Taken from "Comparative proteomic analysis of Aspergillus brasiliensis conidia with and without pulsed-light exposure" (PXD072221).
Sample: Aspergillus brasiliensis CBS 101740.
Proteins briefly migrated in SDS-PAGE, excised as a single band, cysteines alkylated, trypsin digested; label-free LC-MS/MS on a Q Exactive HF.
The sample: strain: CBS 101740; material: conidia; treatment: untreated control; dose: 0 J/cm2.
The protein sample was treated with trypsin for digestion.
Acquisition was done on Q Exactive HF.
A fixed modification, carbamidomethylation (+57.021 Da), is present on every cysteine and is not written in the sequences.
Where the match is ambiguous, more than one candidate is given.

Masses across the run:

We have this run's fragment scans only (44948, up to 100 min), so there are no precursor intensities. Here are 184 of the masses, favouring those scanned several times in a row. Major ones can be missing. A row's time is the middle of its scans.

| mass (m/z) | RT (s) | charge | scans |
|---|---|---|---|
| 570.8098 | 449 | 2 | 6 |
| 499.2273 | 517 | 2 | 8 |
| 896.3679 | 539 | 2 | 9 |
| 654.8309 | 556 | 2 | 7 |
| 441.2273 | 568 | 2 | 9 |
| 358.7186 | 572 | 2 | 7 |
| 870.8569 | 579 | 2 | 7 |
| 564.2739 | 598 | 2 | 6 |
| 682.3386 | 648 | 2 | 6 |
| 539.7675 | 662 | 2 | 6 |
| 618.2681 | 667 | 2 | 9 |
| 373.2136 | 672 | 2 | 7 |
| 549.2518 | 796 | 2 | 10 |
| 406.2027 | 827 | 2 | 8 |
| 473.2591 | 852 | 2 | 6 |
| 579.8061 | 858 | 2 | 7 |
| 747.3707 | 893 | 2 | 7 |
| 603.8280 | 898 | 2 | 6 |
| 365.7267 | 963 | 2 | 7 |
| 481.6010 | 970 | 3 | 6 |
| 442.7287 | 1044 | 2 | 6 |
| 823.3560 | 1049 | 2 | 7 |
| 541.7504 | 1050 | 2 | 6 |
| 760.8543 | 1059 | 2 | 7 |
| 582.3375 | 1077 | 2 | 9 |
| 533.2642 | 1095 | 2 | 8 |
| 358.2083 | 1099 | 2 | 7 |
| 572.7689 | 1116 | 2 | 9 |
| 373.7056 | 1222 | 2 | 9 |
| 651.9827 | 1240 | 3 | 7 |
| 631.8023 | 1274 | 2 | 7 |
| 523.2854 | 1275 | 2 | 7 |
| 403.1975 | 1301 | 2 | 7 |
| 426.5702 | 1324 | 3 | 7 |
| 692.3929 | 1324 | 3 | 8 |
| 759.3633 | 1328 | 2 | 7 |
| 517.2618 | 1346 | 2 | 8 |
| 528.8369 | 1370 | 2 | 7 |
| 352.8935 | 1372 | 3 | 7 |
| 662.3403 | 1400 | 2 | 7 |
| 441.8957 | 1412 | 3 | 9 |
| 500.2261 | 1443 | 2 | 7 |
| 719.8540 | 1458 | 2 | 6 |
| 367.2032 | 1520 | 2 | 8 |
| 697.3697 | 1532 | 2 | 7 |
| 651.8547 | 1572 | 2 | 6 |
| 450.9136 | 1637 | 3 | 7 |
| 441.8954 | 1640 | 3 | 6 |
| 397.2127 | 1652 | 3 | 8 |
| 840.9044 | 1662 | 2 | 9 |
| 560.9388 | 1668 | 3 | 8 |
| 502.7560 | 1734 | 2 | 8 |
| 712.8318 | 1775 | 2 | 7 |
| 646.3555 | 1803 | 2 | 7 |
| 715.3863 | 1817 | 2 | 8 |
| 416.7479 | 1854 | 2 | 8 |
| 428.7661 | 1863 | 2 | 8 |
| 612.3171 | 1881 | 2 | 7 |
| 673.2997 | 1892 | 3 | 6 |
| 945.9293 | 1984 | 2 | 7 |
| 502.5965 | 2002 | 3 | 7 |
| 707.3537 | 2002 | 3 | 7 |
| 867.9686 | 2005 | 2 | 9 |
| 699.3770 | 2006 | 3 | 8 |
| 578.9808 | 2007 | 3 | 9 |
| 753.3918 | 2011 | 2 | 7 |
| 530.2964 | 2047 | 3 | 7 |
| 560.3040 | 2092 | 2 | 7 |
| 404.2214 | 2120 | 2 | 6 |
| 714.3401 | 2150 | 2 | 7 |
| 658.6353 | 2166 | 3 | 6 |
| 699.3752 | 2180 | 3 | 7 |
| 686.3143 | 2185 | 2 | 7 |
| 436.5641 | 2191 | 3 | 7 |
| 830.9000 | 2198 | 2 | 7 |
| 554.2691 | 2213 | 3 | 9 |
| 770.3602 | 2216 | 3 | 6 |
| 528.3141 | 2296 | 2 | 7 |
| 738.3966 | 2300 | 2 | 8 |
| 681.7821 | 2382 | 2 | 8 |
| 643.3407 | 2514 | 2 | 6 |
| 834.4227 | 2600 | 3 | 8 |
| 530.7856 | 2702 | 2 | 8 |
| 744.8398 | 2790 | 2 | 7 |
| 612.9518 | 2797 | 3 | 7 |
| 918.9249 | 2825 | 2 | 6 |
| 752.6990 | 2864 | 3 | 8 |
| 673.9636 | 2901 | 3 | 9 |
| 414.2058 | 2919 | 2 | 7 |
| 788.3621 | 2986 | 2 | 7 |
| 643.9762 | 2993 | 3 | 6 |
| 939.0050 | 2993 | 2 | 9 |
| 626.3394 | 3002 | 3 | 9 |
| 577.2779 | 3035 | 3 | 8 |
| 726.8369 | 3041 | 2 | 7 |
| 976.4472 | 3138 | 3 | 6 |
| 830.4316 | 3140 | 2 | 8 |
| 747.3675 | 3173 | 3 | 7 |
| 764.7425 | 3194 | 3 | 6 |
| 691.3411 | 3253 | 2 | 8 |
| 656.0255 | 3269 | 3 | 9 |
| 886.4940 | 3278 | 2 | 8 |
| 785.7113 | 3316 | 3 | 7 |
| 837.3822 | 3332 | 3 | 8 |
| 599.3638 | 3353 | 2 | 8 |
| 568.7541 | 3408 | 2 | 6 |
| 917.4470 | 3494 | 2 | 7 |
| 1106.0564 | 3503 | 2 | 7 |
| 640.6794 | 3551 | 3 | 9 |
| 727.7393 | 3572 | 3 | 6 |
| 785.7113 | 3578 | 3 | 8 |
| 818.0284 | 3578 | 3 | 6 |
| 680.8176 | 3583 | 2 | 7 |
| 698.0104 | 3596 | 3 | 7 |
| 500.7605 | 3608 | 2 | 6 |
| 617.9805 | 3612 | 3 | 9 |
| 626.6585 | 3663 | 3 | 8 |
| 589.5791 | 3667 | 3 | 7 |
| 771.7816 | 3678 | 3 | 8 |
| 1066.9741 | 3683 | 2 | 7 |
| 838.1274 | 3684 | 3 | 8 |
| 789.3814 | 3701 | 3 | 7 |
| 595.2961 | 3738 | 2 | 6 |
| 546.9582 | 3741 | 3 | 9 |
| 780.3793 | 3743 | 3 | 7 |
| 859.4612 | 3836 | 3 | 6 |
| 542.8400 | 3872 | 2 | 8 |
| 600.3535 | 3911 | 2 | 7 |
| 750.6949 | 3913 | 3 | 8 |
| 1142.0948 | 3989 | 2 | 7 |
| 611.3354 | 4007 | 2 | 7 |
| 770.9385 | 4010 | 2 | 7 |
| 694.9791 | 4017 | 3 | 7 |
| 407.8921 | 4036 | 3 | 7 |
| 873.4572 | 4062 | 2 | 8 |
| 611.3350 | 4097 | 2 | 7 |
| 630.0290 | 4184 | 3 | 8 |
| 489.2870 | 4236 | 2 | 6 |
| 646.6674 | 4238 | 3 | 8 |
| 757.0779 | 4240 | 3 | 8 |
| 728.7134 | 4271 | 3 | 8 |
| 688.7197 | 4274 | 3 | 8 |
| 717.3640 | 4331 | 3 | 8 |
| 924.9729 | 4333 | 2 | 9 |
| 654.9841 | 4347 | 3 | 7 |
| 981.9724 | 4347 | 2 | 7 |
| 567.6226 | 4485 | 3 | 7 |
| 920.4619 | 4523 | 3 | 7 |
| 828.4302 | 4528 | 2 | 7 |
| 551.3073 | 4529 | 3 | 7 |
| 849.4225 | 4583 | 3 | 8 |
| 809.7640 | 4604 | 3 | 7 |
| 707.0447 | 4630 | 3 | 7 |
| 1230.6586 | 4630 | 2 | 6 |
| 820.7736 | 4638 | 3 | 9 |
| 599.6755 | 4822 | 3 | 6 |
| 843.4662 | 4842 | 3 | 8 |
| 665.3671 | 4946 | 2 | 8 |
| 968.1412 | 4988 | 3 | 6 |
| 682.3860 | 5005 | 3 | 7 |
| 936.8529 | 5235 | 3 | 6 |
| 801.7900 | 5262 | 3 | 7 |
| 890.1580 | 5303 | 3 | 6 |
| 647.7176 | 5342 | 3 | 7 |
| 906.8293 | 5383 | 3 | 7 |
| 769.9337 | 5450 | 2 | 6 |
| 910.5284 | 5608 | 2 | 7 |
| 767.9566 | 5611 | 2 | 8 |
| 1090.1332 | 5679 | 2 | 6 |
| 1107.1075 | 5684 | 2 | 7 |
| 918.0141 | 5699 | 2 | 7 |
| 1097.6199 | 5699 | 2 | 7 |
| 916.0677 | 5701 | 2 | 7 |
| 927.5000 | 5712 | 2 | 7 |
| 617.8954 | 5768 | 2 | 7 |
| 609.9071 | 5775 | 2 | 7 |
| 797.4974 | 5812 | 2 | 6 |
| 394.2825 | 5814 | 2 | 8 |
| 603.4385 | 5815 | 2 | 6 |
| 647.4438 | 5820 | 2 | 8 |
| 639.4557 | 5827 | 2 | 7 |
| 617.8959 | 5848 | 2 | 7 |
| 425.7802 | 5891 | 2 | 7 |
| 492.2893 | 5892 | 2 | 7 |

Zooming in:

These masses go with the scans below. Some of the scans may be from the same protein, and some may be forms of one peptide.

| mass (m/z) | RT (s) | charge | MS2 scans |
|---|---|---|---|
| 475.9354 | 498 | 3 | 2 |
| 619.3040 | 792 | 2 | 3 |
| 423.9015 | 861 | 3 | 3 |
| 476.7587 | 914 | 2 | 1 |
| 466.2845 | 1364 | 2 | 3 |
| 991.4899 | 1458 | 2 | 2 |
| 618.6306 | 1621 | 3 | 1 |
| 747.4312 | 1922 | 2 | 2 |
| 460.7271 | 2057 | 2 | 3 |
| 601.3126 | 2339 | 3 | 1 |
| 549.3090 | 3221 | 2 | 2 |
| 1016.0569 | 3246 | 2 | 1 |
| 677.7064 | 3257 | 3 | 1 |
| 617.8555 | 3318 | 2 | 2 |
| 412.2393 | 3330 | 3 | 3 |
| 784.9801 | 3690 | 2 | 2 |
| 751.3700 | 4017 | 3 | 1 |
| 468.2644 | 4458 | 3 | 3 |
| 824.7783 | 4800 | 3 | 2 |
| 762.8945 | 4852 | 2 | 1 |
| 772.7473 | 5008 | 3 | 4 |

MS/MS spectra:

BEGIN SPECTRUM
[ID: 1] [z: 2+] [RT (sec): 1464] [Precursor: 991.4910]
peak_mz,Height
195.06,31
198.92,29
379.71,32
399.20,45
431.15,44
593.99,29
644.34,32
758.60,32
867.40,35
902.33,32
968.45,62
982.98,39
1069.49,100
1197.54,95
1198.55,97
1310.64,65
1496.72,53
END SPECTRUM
Assignments: [(1069.49, "y9"), (1198.55, "y10+i"), (1197.54, "y10"), (1310.64, "y11"), (968.45, "y8"), (1496.72, "y12"), (399.20, "y3"), (431.15, "DEW internal"), (982.98, "p-NH3^2"), (867.40, "y7")]
Candidates:
1) KIDEWLQTTTETHHSR [90%]

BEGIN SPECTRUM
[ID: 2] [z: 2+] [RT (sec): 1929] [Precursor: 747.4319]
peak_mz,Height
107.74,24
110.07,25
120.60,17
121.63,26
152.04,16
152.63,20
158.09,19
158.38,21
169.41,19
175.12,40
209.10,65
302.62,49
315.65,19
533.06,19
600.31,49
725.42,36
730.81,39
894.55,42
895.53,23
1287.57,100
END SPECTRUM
Assignments: [(600.31, "b5"), (894.55, "y8"), (175.12, "y1"), (110.07, "imm H"), (158.09, "y1-NH3")]
Candidates:
1) TRQVDGSLLVHIR [60%]

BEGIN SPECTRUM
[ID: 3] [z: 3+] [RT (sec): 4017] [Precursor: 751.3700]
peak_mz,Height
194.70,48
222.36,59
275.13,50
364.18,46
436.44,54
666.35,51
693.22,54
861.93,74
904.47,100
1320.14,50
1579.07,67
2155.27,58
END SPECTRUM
Assignments: [(904.47, "y7"), (861.93, "y13^2"), (666.35, "y5")]
Candidates:
1) EAESLYVELWQHTSKEFR [60%]

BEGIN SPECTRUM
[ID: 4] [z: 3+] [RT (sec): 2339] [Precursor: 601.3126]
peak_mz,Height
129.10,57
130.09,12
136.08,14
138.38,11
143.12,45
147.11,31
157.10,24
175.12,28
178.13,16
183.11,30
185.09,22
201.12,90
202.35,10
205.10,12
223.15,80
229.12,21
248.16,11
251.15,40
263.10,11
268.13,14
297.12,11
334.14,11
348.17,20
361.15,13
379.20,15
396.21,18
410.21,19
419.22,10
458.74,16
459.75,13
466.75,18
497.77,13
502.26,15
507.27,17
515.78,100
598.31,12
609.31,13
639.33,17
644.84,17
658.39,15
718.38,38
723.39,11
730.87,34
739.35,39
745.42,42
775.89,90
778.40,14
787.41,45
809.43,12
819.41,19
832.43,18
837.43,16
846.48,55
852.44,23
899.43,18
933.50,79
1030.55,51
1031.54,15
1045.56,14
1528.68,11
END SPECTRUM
Assignments: [(201.12, "a2"), (129.10, "y1-H2O"), (787.41, "y13^2"), (739.35, "y6"), (730.87, "y12^2"), (147.11, "y1"), (852.44, "y7"), (229.12, "b2"), (410.21, "b7-H2O^2"), (819.41, "b7-H2O"), (466.75, "b8-H2O^2"), (507.27, "y4"), (639.33, "b11-H2O^2"), (837.43, "b7"), (379.20, "y3"), (778.40, "y13-H2O^2"), (130.09, "y1-NH3"), (809.43, "a7"), (248.16, "y2"), (419.22, "b7^2")]
Candidates:
1) EVLSDRHLITMQMTK [99%]

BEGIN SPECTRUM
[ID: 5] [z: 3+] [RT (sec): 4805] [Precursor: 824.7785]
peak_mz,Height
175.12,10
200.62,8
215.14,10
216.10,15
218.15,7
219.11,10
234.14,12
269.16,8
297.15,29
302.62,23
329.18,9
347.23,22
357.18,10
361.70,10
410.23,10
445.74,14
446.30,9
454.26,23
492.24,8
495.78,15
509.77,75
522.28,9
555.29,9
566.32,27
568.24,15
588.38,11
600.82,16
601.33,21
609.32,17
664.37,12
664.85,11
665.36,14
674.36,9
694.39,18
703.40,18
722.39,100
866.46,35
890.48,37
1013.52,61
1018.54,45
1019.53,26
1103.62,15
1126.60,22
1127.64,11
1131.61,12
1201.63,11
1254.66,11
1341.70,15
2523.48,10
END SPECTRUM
Assignments: [(722.39, "b6"), (509.77, "b9^2"), (1013.52, "y9"), (1018.54, "b9"), (890.48, "b8"), (866.46, "y8"), (297.15, "PAQ internal"), (566.32, "b10^2"), (347.23, "y3"), (1126.60, "y10"), (601.33, "b11-NH3^2"), (703.40, "y7"), (694.39, "a6"), (609.32, "b5"), (600.82, "b11-H2O^2"), (1341.70, "y12"), (1103.62, "a10"), (216.10, "SQ internal"), (445.74, "b8^2"), (1131.61, "b10"), (234.14, "y2"), (1201.63, "b11-NH3"), (588.38, "y6"), (1254.66, "y11"), (664.85, "b12-H2O^2"), (357.18, "DAAV internal"), (215.14, "y4-NH3^2"), (410.23, "b7^2"), (361.70, "b6^2"), (329.18, "QIS internal"), (446.30, "y4"), (522.28, "b4"), (555.29, "y10-NH3^2")]
Candidates:
1) RIHDSLPAQISQIFYDAAVISK [99%]

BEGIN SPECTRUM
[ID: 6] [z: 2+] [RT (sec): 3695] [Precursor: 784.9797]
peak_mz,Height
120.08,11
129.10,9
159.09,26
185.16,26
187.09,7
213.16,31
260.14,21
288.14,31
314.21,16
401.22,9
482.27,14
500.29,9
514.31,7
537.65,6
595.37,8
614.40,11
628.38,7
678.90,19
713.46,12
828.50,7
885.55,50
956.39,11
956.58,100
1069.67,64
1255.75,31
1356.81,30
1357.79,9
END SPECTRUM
Assignments: [(956.58, "y9"), (1069.67, "y10"), (885.55, "y8"), (213.16, "b2"), (288.14, "TW internal"), (1255.75, "y11"), (1356.81, "y12"), (185.16, "a2"), (159.09, "imm W"), (260.14, "TW-CO internal"), (678.90, "y12^2"), (314.21, "b3"), (482.27, "b4-H2O"), (713.46, "y6"), (614.40, "y5"), (401.22, "TWL internal"), (500.29, "b4"), (129.10, "y1-H2O"), (595.37, "b5-H2O"), (628.38, "y11^2")]
Candidates:
1) IVTWLATAVRPLTK [99%]

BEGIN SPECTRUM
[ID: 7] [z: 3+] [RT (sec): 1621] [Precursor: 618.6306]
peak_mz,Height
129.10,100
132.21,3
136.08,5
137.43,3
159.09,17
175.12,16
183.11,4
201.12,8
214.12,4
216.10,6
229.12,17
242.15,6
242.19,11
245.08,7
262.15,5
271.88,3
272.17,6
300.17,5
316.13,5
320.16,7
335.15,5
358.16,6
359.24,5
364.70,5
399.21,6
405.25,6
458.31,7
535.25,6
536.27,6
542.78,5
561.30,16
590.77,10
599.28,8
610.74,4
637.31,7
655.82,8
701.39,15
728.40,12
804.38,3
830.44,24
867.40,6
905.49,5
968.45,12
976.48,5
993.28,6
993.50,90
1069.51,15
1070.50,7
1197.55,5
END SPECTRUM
Compared with scan 1, the neutral mass is about 128.10 Da lighter. Recurring here: that scan's y3, y7, y8 and y10.
Assignments: [(229.12, "b2"), (159.09, "imm W"), (175.12, "y1"), (968.45, "y8"), (590.77, "y10-NH3^2"), (201.12, "a2"), (655.82, "y11^2"), (599.28, "y10^2"), (637.31, "y5"), (399.21, "y3"), (867.40, "y7"), (535.25, "y9^2"), (358.16, "b3"), (536.27, "y4"), (1197.55, "y10"), (262.15, "y2"), (804.38, "y13-H2O^2")]
Candidates:
1) IDEWLQTTTETHHSR [99%]

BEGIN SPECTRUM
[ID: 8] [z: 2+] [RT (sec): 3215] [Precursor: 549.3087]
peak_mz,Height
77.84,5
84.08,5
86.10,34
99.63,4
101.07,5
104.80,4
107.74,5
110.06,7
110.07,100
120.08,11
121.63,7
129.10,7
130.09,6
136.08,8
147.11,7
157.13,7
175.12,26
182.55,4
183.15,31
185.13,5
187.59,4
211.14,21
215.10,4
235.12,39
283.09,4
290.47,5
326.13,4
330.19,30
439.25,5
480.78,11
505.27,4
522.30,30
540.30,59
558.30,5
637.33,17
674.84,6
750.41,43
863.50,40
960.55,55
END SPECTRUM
Assignments: [(110.07, "imm H"), (540.30, "p-H2O^2"), (960.55, "y8"), (750.41, "y6"), (863.50, "y7"), (235.12, "b2"), (86.10, "imm L/I"), (183.15, "PL-CO internal"), (522.30, "y4"), (330.19, "b3-H2O"), (175.12, "y1"), (211.14, "PL internal"), (637.33, "y5"), (480.78, "y8^2"), (120.08, "imm F"), (558.30, "b5-H2O"), (439.25, "PLLD internal"), (505.27, "y4-NH3")]
Candidates:
1) HPLLDFSLR [99%]

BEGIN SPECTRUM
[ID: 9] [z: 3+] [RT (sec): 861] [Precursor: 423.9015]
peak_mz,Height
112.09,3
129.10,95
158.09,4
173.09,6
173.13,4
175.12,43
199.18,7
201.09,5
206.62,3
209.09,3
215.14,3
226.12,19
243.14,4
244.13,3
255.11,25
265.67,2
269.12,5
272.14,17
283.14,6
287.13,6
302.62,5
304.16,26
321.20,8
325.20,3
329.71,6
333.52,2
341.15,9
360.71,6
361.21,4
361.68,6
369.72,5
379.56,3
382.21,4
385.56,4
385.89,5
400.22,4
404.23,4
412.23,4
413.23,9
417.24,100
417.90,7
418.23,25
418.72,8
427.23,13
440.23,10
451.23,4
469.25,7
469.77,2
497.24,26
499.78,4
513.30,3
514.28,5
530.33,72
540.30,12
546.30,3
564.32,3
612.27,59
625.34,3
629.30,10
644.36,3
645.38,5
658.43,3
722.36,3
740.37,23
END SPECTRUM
Assignments: [(417.24, "y3"), (530.33, "y4"), (612.27, "b6"), (175.12, "y1"), (304.16, "y2"), (497.24, "b5"), (255.11, "b2-NH3"), (418.23, "p-NH3^3"), (740.37, "b7"), (226.12, "PAG internal"), (272.14, "b2"), (427.23, "b8^2"), (440.23, "b4"), (341.15, "PAGD internal"), (321.20, "y5-NH3^2"), (417.90, "p-H2O^3"), (361.68, "b7-H2O^2"), (329.71, "y5^2"), (287.13, "y2-NH3"), (385.89, "y10^3+i"), (385.56, "y10^3"), (412.23, "a4"), (400.22, "y3-NH3"), (158.09, "y1-NH3"), (499.78, "y9^2"), (243.14, "LE internal"), (215.14, "LE-CO internal"), (325.20, "RPA internal"), (112.09, "imm R-NH3"), (722.36, "b7-H2O"), (658.43, "y5"), (513.30, "y4-NH3"), (244.13, "DK internal"), (333.52, "y9^3"), (265.67, "y4^2")]
Candidates:
1) DRPAGDKLLER [99%]

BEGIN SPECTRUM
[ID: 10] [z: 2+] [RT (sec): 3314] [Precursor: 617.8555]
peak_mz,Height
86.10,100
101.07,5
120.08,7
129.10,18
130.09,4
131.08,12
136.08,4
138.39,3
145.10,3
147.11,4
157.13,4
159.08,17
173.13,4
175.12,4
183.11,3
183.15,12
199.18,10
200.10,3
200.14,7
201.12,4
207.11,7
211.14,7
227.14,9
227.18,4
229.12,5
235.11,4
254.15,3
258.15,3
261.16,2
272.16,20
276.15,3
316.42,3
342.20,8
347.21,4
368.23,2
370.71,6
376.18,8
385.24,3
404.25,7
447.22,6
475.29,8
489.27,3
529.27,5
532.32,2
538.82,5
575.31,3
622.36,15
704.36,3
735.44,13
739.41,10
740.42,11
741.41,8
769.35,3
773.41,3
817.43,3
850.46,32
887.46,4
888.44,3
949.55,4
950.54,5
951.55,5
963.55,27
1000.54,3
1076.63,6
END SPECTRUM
Assignments: [(86.10, "imm L/I"), (850.46, "y7"), (963.55, "y8"), (272.16, "b3"), (129.10, "y1-H2O"), (159.08, "b2"), (622.36, "y5"), (735.44, "y6"), (131.08, "a2"), (199.18, "IL-CO internal"), (475.29, "y4"), (342.20, "ILD internal"), (376.18, "DIF internal"), (404.25, "y3"), (200.14, "AK internal"), (120.08, "imm F"), (1076.63, "y9"), (447.22, "DIFA internal"), (538.82, "y9^2"), (229.12, "LD internal"), (147.11, "y1"), (227.18, "IL internal"), (130.09, "y1-NH3"), (201.12, "LD-CO internal"), (347.21, "FAK internal"), (489.27, "LDIF internal"), (258.15, "y2-H2O"), (254.15, "b3-H2O"), (276.15, "y2"), (261.16, "IF internal"), (368.23, "y6^2")]
Candidates:
1) SAILDIFAKEK [99%]

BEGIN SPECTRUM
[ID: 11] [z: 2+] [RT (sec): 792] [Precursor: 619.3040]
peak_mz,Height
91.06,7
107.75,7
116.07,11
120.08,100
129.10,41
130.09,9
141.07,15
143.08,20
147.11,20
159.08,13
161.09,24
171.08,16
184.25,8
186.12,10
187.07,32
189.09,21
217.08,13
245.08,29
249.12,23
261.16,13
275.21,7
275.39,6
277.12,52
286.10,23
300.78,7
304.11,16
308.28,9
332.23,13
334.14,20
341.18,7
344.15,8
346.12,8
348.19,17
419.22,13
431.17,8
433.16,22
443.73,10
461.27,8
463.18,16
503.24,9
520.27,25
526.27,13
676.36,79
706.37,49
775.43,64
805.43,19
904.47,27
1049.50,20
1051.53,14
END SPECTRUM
Assignments: [(706.37, "y7"), (129.10, "y1-H2O"), (520.27, "y5"), (161.09, "a2"), (286.10, "b3-H2O"), (433.16, "b4"), (189.09, "b2"), (147.11, "y1"), (1049.50, "y10"), (805.43, "y8"), (348.19, "y3"), (171.08, "b2-H2O"), (304.11, "b3"), (419.22, "y4"), (261.16, "y2"), (503.24, "y5-NH3"), (130.09, "y1-NH3"), (346.12, "TDE internal"), (431.17, "DEVS internal"), (344.15, "DEV internal")]
Candidates:
1) STDEVSVTASNK [90%]

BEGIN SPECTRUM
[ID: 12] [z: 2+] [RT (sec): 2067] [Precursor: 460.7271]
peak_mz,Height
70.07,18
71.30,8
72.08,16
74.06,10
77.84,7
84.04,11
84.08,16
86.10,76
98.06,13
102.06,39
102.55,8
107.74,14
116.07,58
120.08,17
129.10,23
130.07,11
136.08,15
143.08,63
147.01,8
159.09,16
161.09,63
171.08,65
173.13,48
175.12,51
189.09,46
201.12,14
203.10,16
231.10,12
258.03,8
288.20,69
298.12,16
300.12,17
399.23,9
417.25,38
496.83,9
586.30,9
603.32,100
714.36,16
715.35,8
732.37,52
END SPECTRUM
Assignments: [(603.32, "y4"), (86.10, "imm L/I"), (288.20, "y2"), (171.08, "b2-H2O"), (161.09, "a2"), (732.37, "y5"), (175.12, "y1"), (189.09, "b2"), (102.06, "imm E"), (417.25, "y3"), (300.12, "b3-H2O"), (159.09, "imm W"), (203.10, "TE-CO internal"), (714.36, "y5-H2O"), (231.10, "TE internal"), (84.04, "imm E-H2O"), (74.06, "imm T"), (586.30, "y4-NH3"), (399.23, "y3-H2O"), (715.35, "y5-NH3")]
Candidates:
1) STEWELR [99%]

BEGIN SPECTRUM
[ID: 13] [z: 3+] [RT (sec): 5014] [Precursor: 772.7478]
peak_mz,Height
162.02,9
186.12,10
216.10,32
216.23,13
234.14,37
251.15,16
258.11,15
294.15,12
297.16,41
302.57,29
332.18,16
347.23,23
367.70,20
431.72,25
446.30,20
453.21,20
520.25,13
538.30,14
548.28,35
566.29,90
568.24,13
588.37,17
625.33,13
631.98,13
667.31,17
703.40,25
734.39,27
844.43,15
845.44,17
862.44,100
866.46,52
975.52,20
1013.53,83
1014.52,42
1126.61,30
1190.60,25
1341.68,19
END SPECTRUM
Against scan 5, the neutral mass is about 156.09 Da lighter. Recurring here: scan 5's y2, y3, y4, y6, y7, y8, y9 and y10. Moved by the same mass, divided by the ion's charge: scan 5's b6 to 566.29 (b5 here), b8 to 734.39 (b7 here), b8^2 to 367.70 (b7^2 here), b9 to 862.44 (b8 here), b9^2 to 431.72 (b8^2 here).
Assignments: [(862.44, "b8"), (566.29, "b5"), (1013.53, "y9"), (866.46, "y8"), (297.16, "PAQ internal"), (234.14, "y2"), (548.28, "b5-H2O"), (216.10, "SQ internal"), (1126.61, "y10"), (734.39, "b7"), (431.72, "b8^2"), (703.40, "y7"), (347.23, "y3"), (975.52, "b9"), (367.70, "b7^2"), (453.21, "b4"), (446.30, "y4"), (588.37, "y6"), (332.18, "b6^2"), (251.15, "b2"), (258.11, "DAA internal"), (844.43, "b8-H2O"), (538.30, "a5"), (625.33, "PAQISQ internal")]
Candidates:
1) IHDSLPAQISQIFYDAAVISK [99%]

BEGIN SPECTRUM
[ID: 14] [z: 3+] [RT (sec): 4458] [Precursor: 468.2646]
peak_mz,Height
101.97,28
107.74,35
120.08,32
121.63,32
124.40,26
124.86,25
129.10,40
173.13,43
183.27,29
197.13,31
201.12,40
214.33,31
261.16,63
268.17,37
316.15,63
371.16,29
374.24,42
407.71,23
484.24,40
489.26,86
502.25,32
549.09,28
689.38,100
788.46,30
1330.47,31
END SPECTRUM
Assignments: [(689.38, "y6"), (489.26, "y4"), (261.16, "y2"), (316.15, "SID internal"), (374.24, "y3"), (129.10, "y1-H2O"), (484.24, "b5-H2O"), (502.25, "b5"), (788.46, "y7")]
Candidates:
1) SELTALVSIDLNK [95%]

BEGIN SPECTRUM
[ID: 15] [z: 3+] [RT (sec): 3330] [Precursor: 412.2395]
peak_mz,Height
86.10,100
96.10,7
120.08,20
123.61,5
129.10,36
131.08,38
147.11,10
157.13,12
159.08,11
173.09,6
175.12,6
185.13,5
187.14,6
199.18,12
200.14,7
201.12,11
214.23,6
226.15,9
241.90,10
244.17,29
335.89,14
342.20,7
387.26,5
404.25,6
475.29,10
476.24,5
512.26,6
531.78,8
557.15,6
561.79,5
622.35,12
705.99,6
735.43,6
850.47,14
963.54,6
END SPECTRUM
Same neutral mass as scan 10, at another charge and at about the same time. The peaks in common include that scan's b2, y1, y3, y4, y5, y6, y7 and y8.
Assignments: [(86.10, "imm L/I"), (131.08, "a2"), (129.10, "y1-H2O"), (244.17, "a3"), (120.08, "imm F"), (850.47, "y7"), (157.13, "AI-CO internal"), (622.35, "y5"), (159.08, "b2"), (147.11, "y1"), (475.29, "y4"), (342.20, "ILD internal"), (200.14, "AK internal"), (963.54, "y8"), (735.43, "y6"), (404.25, "y3"), (185.13, "AI internal")]
Candidates:
1) SAILDIFAKEK [99%]

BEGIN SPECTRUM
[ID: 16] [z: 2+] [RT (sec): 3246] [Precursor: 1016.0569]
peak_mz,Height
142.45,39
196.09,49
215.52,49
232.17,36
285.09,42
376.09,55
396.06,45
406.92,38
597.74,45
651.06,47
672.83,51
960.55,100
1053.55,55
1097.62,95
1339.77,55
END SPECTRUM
Assignments: [(960.55, "y8"), (1097.62, "y9"), (1339.77, "y11"), (1053.55, "b9-H2O")]
Candidates:
1) VTNTYLNKHPLLDFSLR [60%]

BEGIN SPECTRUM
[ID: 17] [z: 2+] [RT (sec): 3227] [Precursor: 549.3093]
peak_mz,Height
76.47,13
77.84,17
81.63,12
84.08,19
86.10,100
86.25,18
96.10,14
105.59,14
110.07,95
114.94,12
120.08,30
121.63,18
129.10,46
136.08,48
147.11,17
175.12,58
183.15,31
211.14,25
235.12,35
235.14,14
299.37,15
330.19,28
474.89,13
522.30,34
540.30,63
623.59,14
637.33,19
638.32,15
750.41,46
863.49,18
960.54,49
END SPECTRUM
Same precursor as scan 8 and at about the same time. Recurring here: scan 8's b2, y1, y4, y5, y6, y7 and y8.
Assignments: [(86.10, "imm L/I"), (110.07, "imm H"), (540.30, "p-H2O^2"), (175.12, "y1"), (960.54, "y8"), (750.41, "y6"), (235.12, "b2"), (522.30, "y4"), (183.15, "PL-CO internal"), (120.08, "imm F"), (330.19, "b3-H2O"), (211.14, "PL internal"), (637.33, "y5"), (863.49, "y7")]
Candidates:
1) HPLLDFSLR [99%]

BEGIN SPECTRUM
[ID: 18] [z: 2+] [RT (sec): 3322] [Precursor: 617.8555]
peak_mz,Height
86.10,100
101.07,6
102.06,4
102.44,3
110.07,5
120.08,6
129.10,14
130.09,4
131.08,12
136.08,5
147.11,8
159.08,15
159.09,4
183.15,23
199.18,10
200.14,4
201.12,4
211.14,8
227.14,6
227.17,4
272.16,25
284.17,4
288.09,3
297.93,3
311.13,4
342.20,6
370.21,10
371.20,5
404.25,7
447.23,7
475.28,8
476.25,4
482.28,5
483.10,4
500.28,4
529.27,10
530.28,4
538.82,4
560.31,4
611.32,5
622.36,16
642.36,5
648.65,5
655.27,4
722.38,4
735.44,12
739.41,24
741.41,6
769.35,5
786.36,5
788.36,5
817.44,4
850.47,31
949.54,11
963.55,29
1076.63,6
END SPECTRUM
The same precursor as scan 10 and at about the same time. Shared peaks include that scan's y3, y4, y5, y6, y7, y8, y9 and y9^2.
Assignments: [(86.10, "imm L/I"), (850.47, "y7"), (963.55, "y8"), (272.16, "b3"), (622.36, "y5"), (159.08, "b2"), (129.10, "y1-H2O"), (131.08, "a2"), (735.44, "y6"), (199.18, "IL-CO internal"), (147.11, "y1"), (475.28, "y4"), (404.25, "y3"), (1076.63, "y9"), (342.20, "ILD internal"), (120.08, "imm F"), (482.28, "y8^2"), (500.28, "b5"), (200.14, "AK internal"), (538.82, "y9^2"), (102.06, "imm E"), (130.09, "y1-NH3"), (227.17, "IL internal"), (476.25, "FAKE internal")]
Candidates:
1) SAILDIFAKEK [99%]

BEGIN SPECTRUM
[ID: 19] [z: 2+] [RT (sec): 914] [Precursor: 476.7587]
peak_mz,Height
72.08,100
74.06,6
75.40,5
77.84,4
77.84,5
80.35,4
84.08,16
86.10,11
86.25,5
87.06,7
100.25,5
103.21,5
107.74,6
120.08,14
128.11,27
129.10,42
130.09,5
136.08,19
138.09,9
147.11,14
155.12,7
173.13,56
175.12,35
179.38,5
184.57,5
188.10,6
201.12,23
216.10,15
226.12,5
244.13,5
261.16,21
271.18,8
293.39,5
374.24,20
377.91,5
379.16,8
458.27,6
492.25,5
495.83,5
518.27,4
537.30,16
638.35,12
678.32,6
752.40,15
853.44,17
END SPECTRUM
Assignments: [(72.08, "imm V"), (173.13, "a2"), (129.10, "y1-H2O"), (201.12, "b2"), (261.16, "y2"), (374.24, "y3"), (136.08, "imm Y"), (853.44, "y7"), (537.30, "y4"), (84.08, "imm K-NH3"), (752.40, "y6"), (216.10, "TN internal"), (147.11, "y1"), (638.35, "y5"), (86.10, "imm L/I"), (379.16, "NTY internal"), (87.06, "imm N"), (188.10, "TN-CO internal"), (74.06, "imm T"), (492.25, "NTYL internal"), (130.09, "y1-NH3"), (244.13, "y2-NH3")]
Candidates:
1) VTNTYLNK [99%]

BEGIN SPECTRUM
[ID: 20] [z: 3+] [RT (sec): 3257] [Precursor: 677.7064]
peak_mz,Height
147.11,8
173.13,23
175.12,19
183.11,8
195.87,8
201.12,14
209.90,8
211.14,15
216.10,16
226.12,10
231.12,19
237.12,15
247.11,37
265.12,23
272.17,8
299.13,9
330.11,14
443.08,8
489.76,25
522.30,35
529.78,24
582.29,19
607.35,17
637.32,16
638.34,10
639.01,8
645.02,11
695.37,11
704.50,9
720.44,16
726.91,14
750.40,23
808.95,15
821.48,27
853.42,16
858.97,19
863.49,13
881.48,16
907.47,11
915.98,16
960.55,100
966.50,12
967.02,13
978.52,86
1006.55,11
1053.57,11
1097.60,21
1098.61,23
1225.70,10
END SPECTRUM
Relative to scan 17, this peptide measures about 933.49 Da heavier. The peaks in common include that scan's y1, y4, y5, y6, y7 and y8.
Assignments: [(960.55, "y8"), (522.30, "y4"), (173.13, "a2"), (750.40, "y6"), (1098.61, "y9+i"), (1097.60, "y9"), (858.97, "y14^2"), (175.12, "y1"), (915.98, "y15^2"), (637.32, "y5"), (201.12, "b2"), (726.91, "y12^2"), (863.49, "y7"), (966.50, "y16^2"), (1053.57, "b9-H2O"), (907.47, "y15-NH3^2"), (1225.70, "y10"), (183.11, "b2-H2O")]
Candidates:
1) VTNTYLNKHPLLDFSLR [99%]

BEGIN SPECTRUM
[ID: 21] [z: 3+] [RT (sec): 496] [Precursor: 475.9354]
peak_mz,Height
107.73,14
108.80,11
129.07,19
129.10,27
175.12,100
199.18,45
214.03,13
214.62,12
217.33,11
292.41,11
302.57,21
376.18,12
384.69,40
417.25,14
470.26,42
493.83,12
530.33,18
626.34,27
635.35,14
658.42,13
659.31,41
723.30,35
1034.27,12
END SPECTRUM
Compared with scan 9, the neutral mass is about 156.10 Da heavier. Recurring here: that scan's y1, y3, y4 and y5.
Assignments: [(175.12, "y1"), (470.26, "p-NH3^3"), (384.69, "b7^2"), (626.34, "b11^2"), (129.07, "AG internal"), (530.33, "y4"), (635.35, "y11^2"), (417.25, "y3"), (658.42, "y5"), (214.62, "b3^2"), (376.18, "b7-NH3^2")]
Candidates:
1) RDRPAGDKLLER [99%]

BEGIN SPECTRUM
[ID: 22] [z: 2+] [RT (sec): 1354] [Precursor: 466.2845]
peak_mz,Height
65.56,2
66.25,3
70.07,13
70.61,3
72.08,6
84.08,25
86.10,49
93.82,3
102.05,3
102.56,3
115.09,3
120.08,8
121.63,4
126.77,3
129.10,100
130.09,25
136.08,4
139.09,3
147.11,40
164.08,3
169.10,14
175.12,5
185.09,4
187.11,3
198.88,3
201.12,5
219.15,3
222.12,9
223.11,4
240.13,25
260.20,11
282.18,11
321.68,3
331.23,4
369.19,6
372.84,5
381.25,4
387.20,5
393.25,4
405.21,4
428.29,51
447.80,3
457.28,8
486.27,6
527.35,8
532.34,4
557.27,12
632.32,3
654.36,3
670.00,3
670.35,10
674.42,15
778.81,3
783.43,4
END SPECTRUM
Assignments: [(129.10, "y1-H2O"), (428.29, "y4"), (86.10, "imm L/I"), (147.11, "y1"), (130.09, "y1-NH3"), (84.08, "imm K-NH3"), (240.13, "b2-H2O"), (674.42, "y6"), (169.10, "PA internal"), (70.07, "imm P"), (260.20, "y2"), (282.18, "PAI internal"), (527.35, "y5"), (120.08, "imm F"), (457.28, "p-H2O^2"), (486.27, "b4-H2O"), (72.08, "imm V"), (387.20, "b3-H2O"), (331.23, "y3"), (405.21, "b3"), (393.25, "y7-NH3^2"), (381.25, "VPAI internal"), (102.05, "a1"), (654.36, "b6-H2O")]
Candidates:
1) EKFVPAIK [99%]

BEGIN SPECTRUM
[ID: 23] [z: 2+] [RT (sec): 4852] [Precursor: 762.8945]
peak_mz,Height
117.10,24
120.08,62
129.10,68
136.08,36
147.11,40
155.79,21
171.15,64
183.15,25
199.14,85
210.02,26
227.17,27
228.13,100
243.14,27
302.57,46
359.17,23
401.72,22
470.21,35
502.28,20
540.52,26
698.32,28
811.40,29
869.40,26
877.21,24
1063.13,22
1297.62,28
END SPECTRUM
Assignments: [(228.13, "b2"), (129.10, "y1-H2O"), (147.11, "y1"), (136.08, "imm Y"), (470.21, "y3"), (811.40, "y6"), (698.32, "y5"), (359.17, "b3")]
Candidates:
1) VQMLELLVECYK [99%]

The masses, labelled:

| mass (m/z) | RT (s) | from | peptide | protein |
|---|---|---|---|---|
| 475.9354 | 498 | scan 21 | RDRPAGDKLLER | Nephrocystin 3-like N-terminal domain-containing protein (A0A1L9U3L0) |
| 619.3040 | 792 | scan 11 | STDEVSVTASNK | Nephrocystin 3-like N-terminal domain-containing protein (A0A1L9U3L0) |
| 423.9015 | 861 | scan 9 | DRPAGDKLLER | Nephrocystin 3-like N-terminal domain-containing protein (A0A1L9U3L0) |
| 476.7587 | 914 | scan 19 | VTNTYLNK | Nephrocystin 3-like N-terminal domain-containing protein (A0A1L9U3L0) |
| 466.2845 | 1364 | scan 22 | EKFVPAIK | Nephrocystin 3-like N-terminal domain-containing protein (A0A1L9U3L0) |
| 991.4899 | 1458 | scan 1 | KIDEWLQTTTETHHSR | Nephrocystin 3-like N-terminal domain-containing protein (A0A1L9U3L0) |
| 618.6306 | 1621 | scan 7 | IDEWLQTTTETHHSR | Nephrocystin 3-like N-terminal domain-containing protein (A0A1L9U3L0) |
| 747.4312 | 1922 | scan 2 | TRQVDGSLLVHIR (uncertain) | Nephrocystin 3-like N-terminal domain-containing protein (A0A1L9U3L0), if the peptide is right |
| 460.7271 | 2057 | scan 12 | STEWELR | Nephrocystin 3-like N-terminal domain-containing protein (A0A1L9U3L0) |
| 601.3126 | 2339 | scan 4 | EVLSDRHLITMQMTK | Nephrocystin 3-like N-terminal domain-containing protein (A0A1L9U3L0) |
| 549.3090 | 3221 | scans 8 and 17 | HPLLDFSLR | Nephrocystin 3-like N-terminal domain-containing protein (A0A1L9U3L0) |
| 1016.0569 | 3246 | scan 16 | VTNTYLNKHPLLDFSLR (uncertain) | Nephrocystin 3-like N-terminal domain-containing protein (A0A1L9U3L0), if the peptide is right |
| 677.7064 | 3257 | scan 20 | VTNTYLNKHPLLDFSLR | Nephrocystin 3-like N-terminal domain-containing protein (A0A1L9U3L0) |
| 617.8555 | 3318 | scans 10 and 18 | SAILDIFAKEK | Nephrocystin 3-like N-terminal domain-containing protein (A0A1L9U3L0) |
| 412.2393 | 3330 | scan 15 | SAILDIFAKEK | Nephrocystin 3-like N-terminal domain-containing protein (A0A1L9U3L0) |
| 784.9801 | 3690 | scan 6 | IVTWLATAVRPLTK | Nephrocystin 3-like N-terminal domain-containing protein (A0A1L9U3L0) |
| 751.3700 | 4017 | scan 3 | EAESLYVELWQHTSKEFR (uncertain) | Nephrocystin 3-like N-terminal domain-containing protein (A0A1L9U3L0), if the peptide is right |
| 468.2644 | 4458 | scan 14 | SELTALVSIDLNK | Nephrocystin 3-like N-terminal domain-containing protein (A0A1L9U3L0) |
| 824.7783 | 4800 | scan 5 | RIHDSLPAQISQIFYDAAVISK | Nephrocystin 3-like N-terminal domain-containing protein (A0A1L9U3L0) |
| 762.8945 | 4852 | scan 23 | VQMLELLVECYK | Nephrocystin 3-like N-terminal domain-containing protein (A0A1L9U3L0) |
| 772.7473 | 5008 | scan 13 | IHDSLPAQISQIFYDAAVISK | Nephrocystin 3-like N-terminal domain-containing protein (A0A1L9U3L0) |

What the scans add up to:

- Scans 1, 4, 5, 6, 7, 8, 9, 10, 11, 12, 13, 14, 15, 17, 18, 19, 20, 21, 22 and 23: 17 peptides of Nephrocystin 3-like N-terminal domain-containing protein (ASPBRDRAFT_211648, A0A1L9U3L0). These scans cover residues 580-606, 643-659, 692-708, 794-830, 852-863, 895-910, 995-1001, 1120-1131 and 1211-1222 of its 2059 residues. Scans 2, 3 and 16 may belong here too.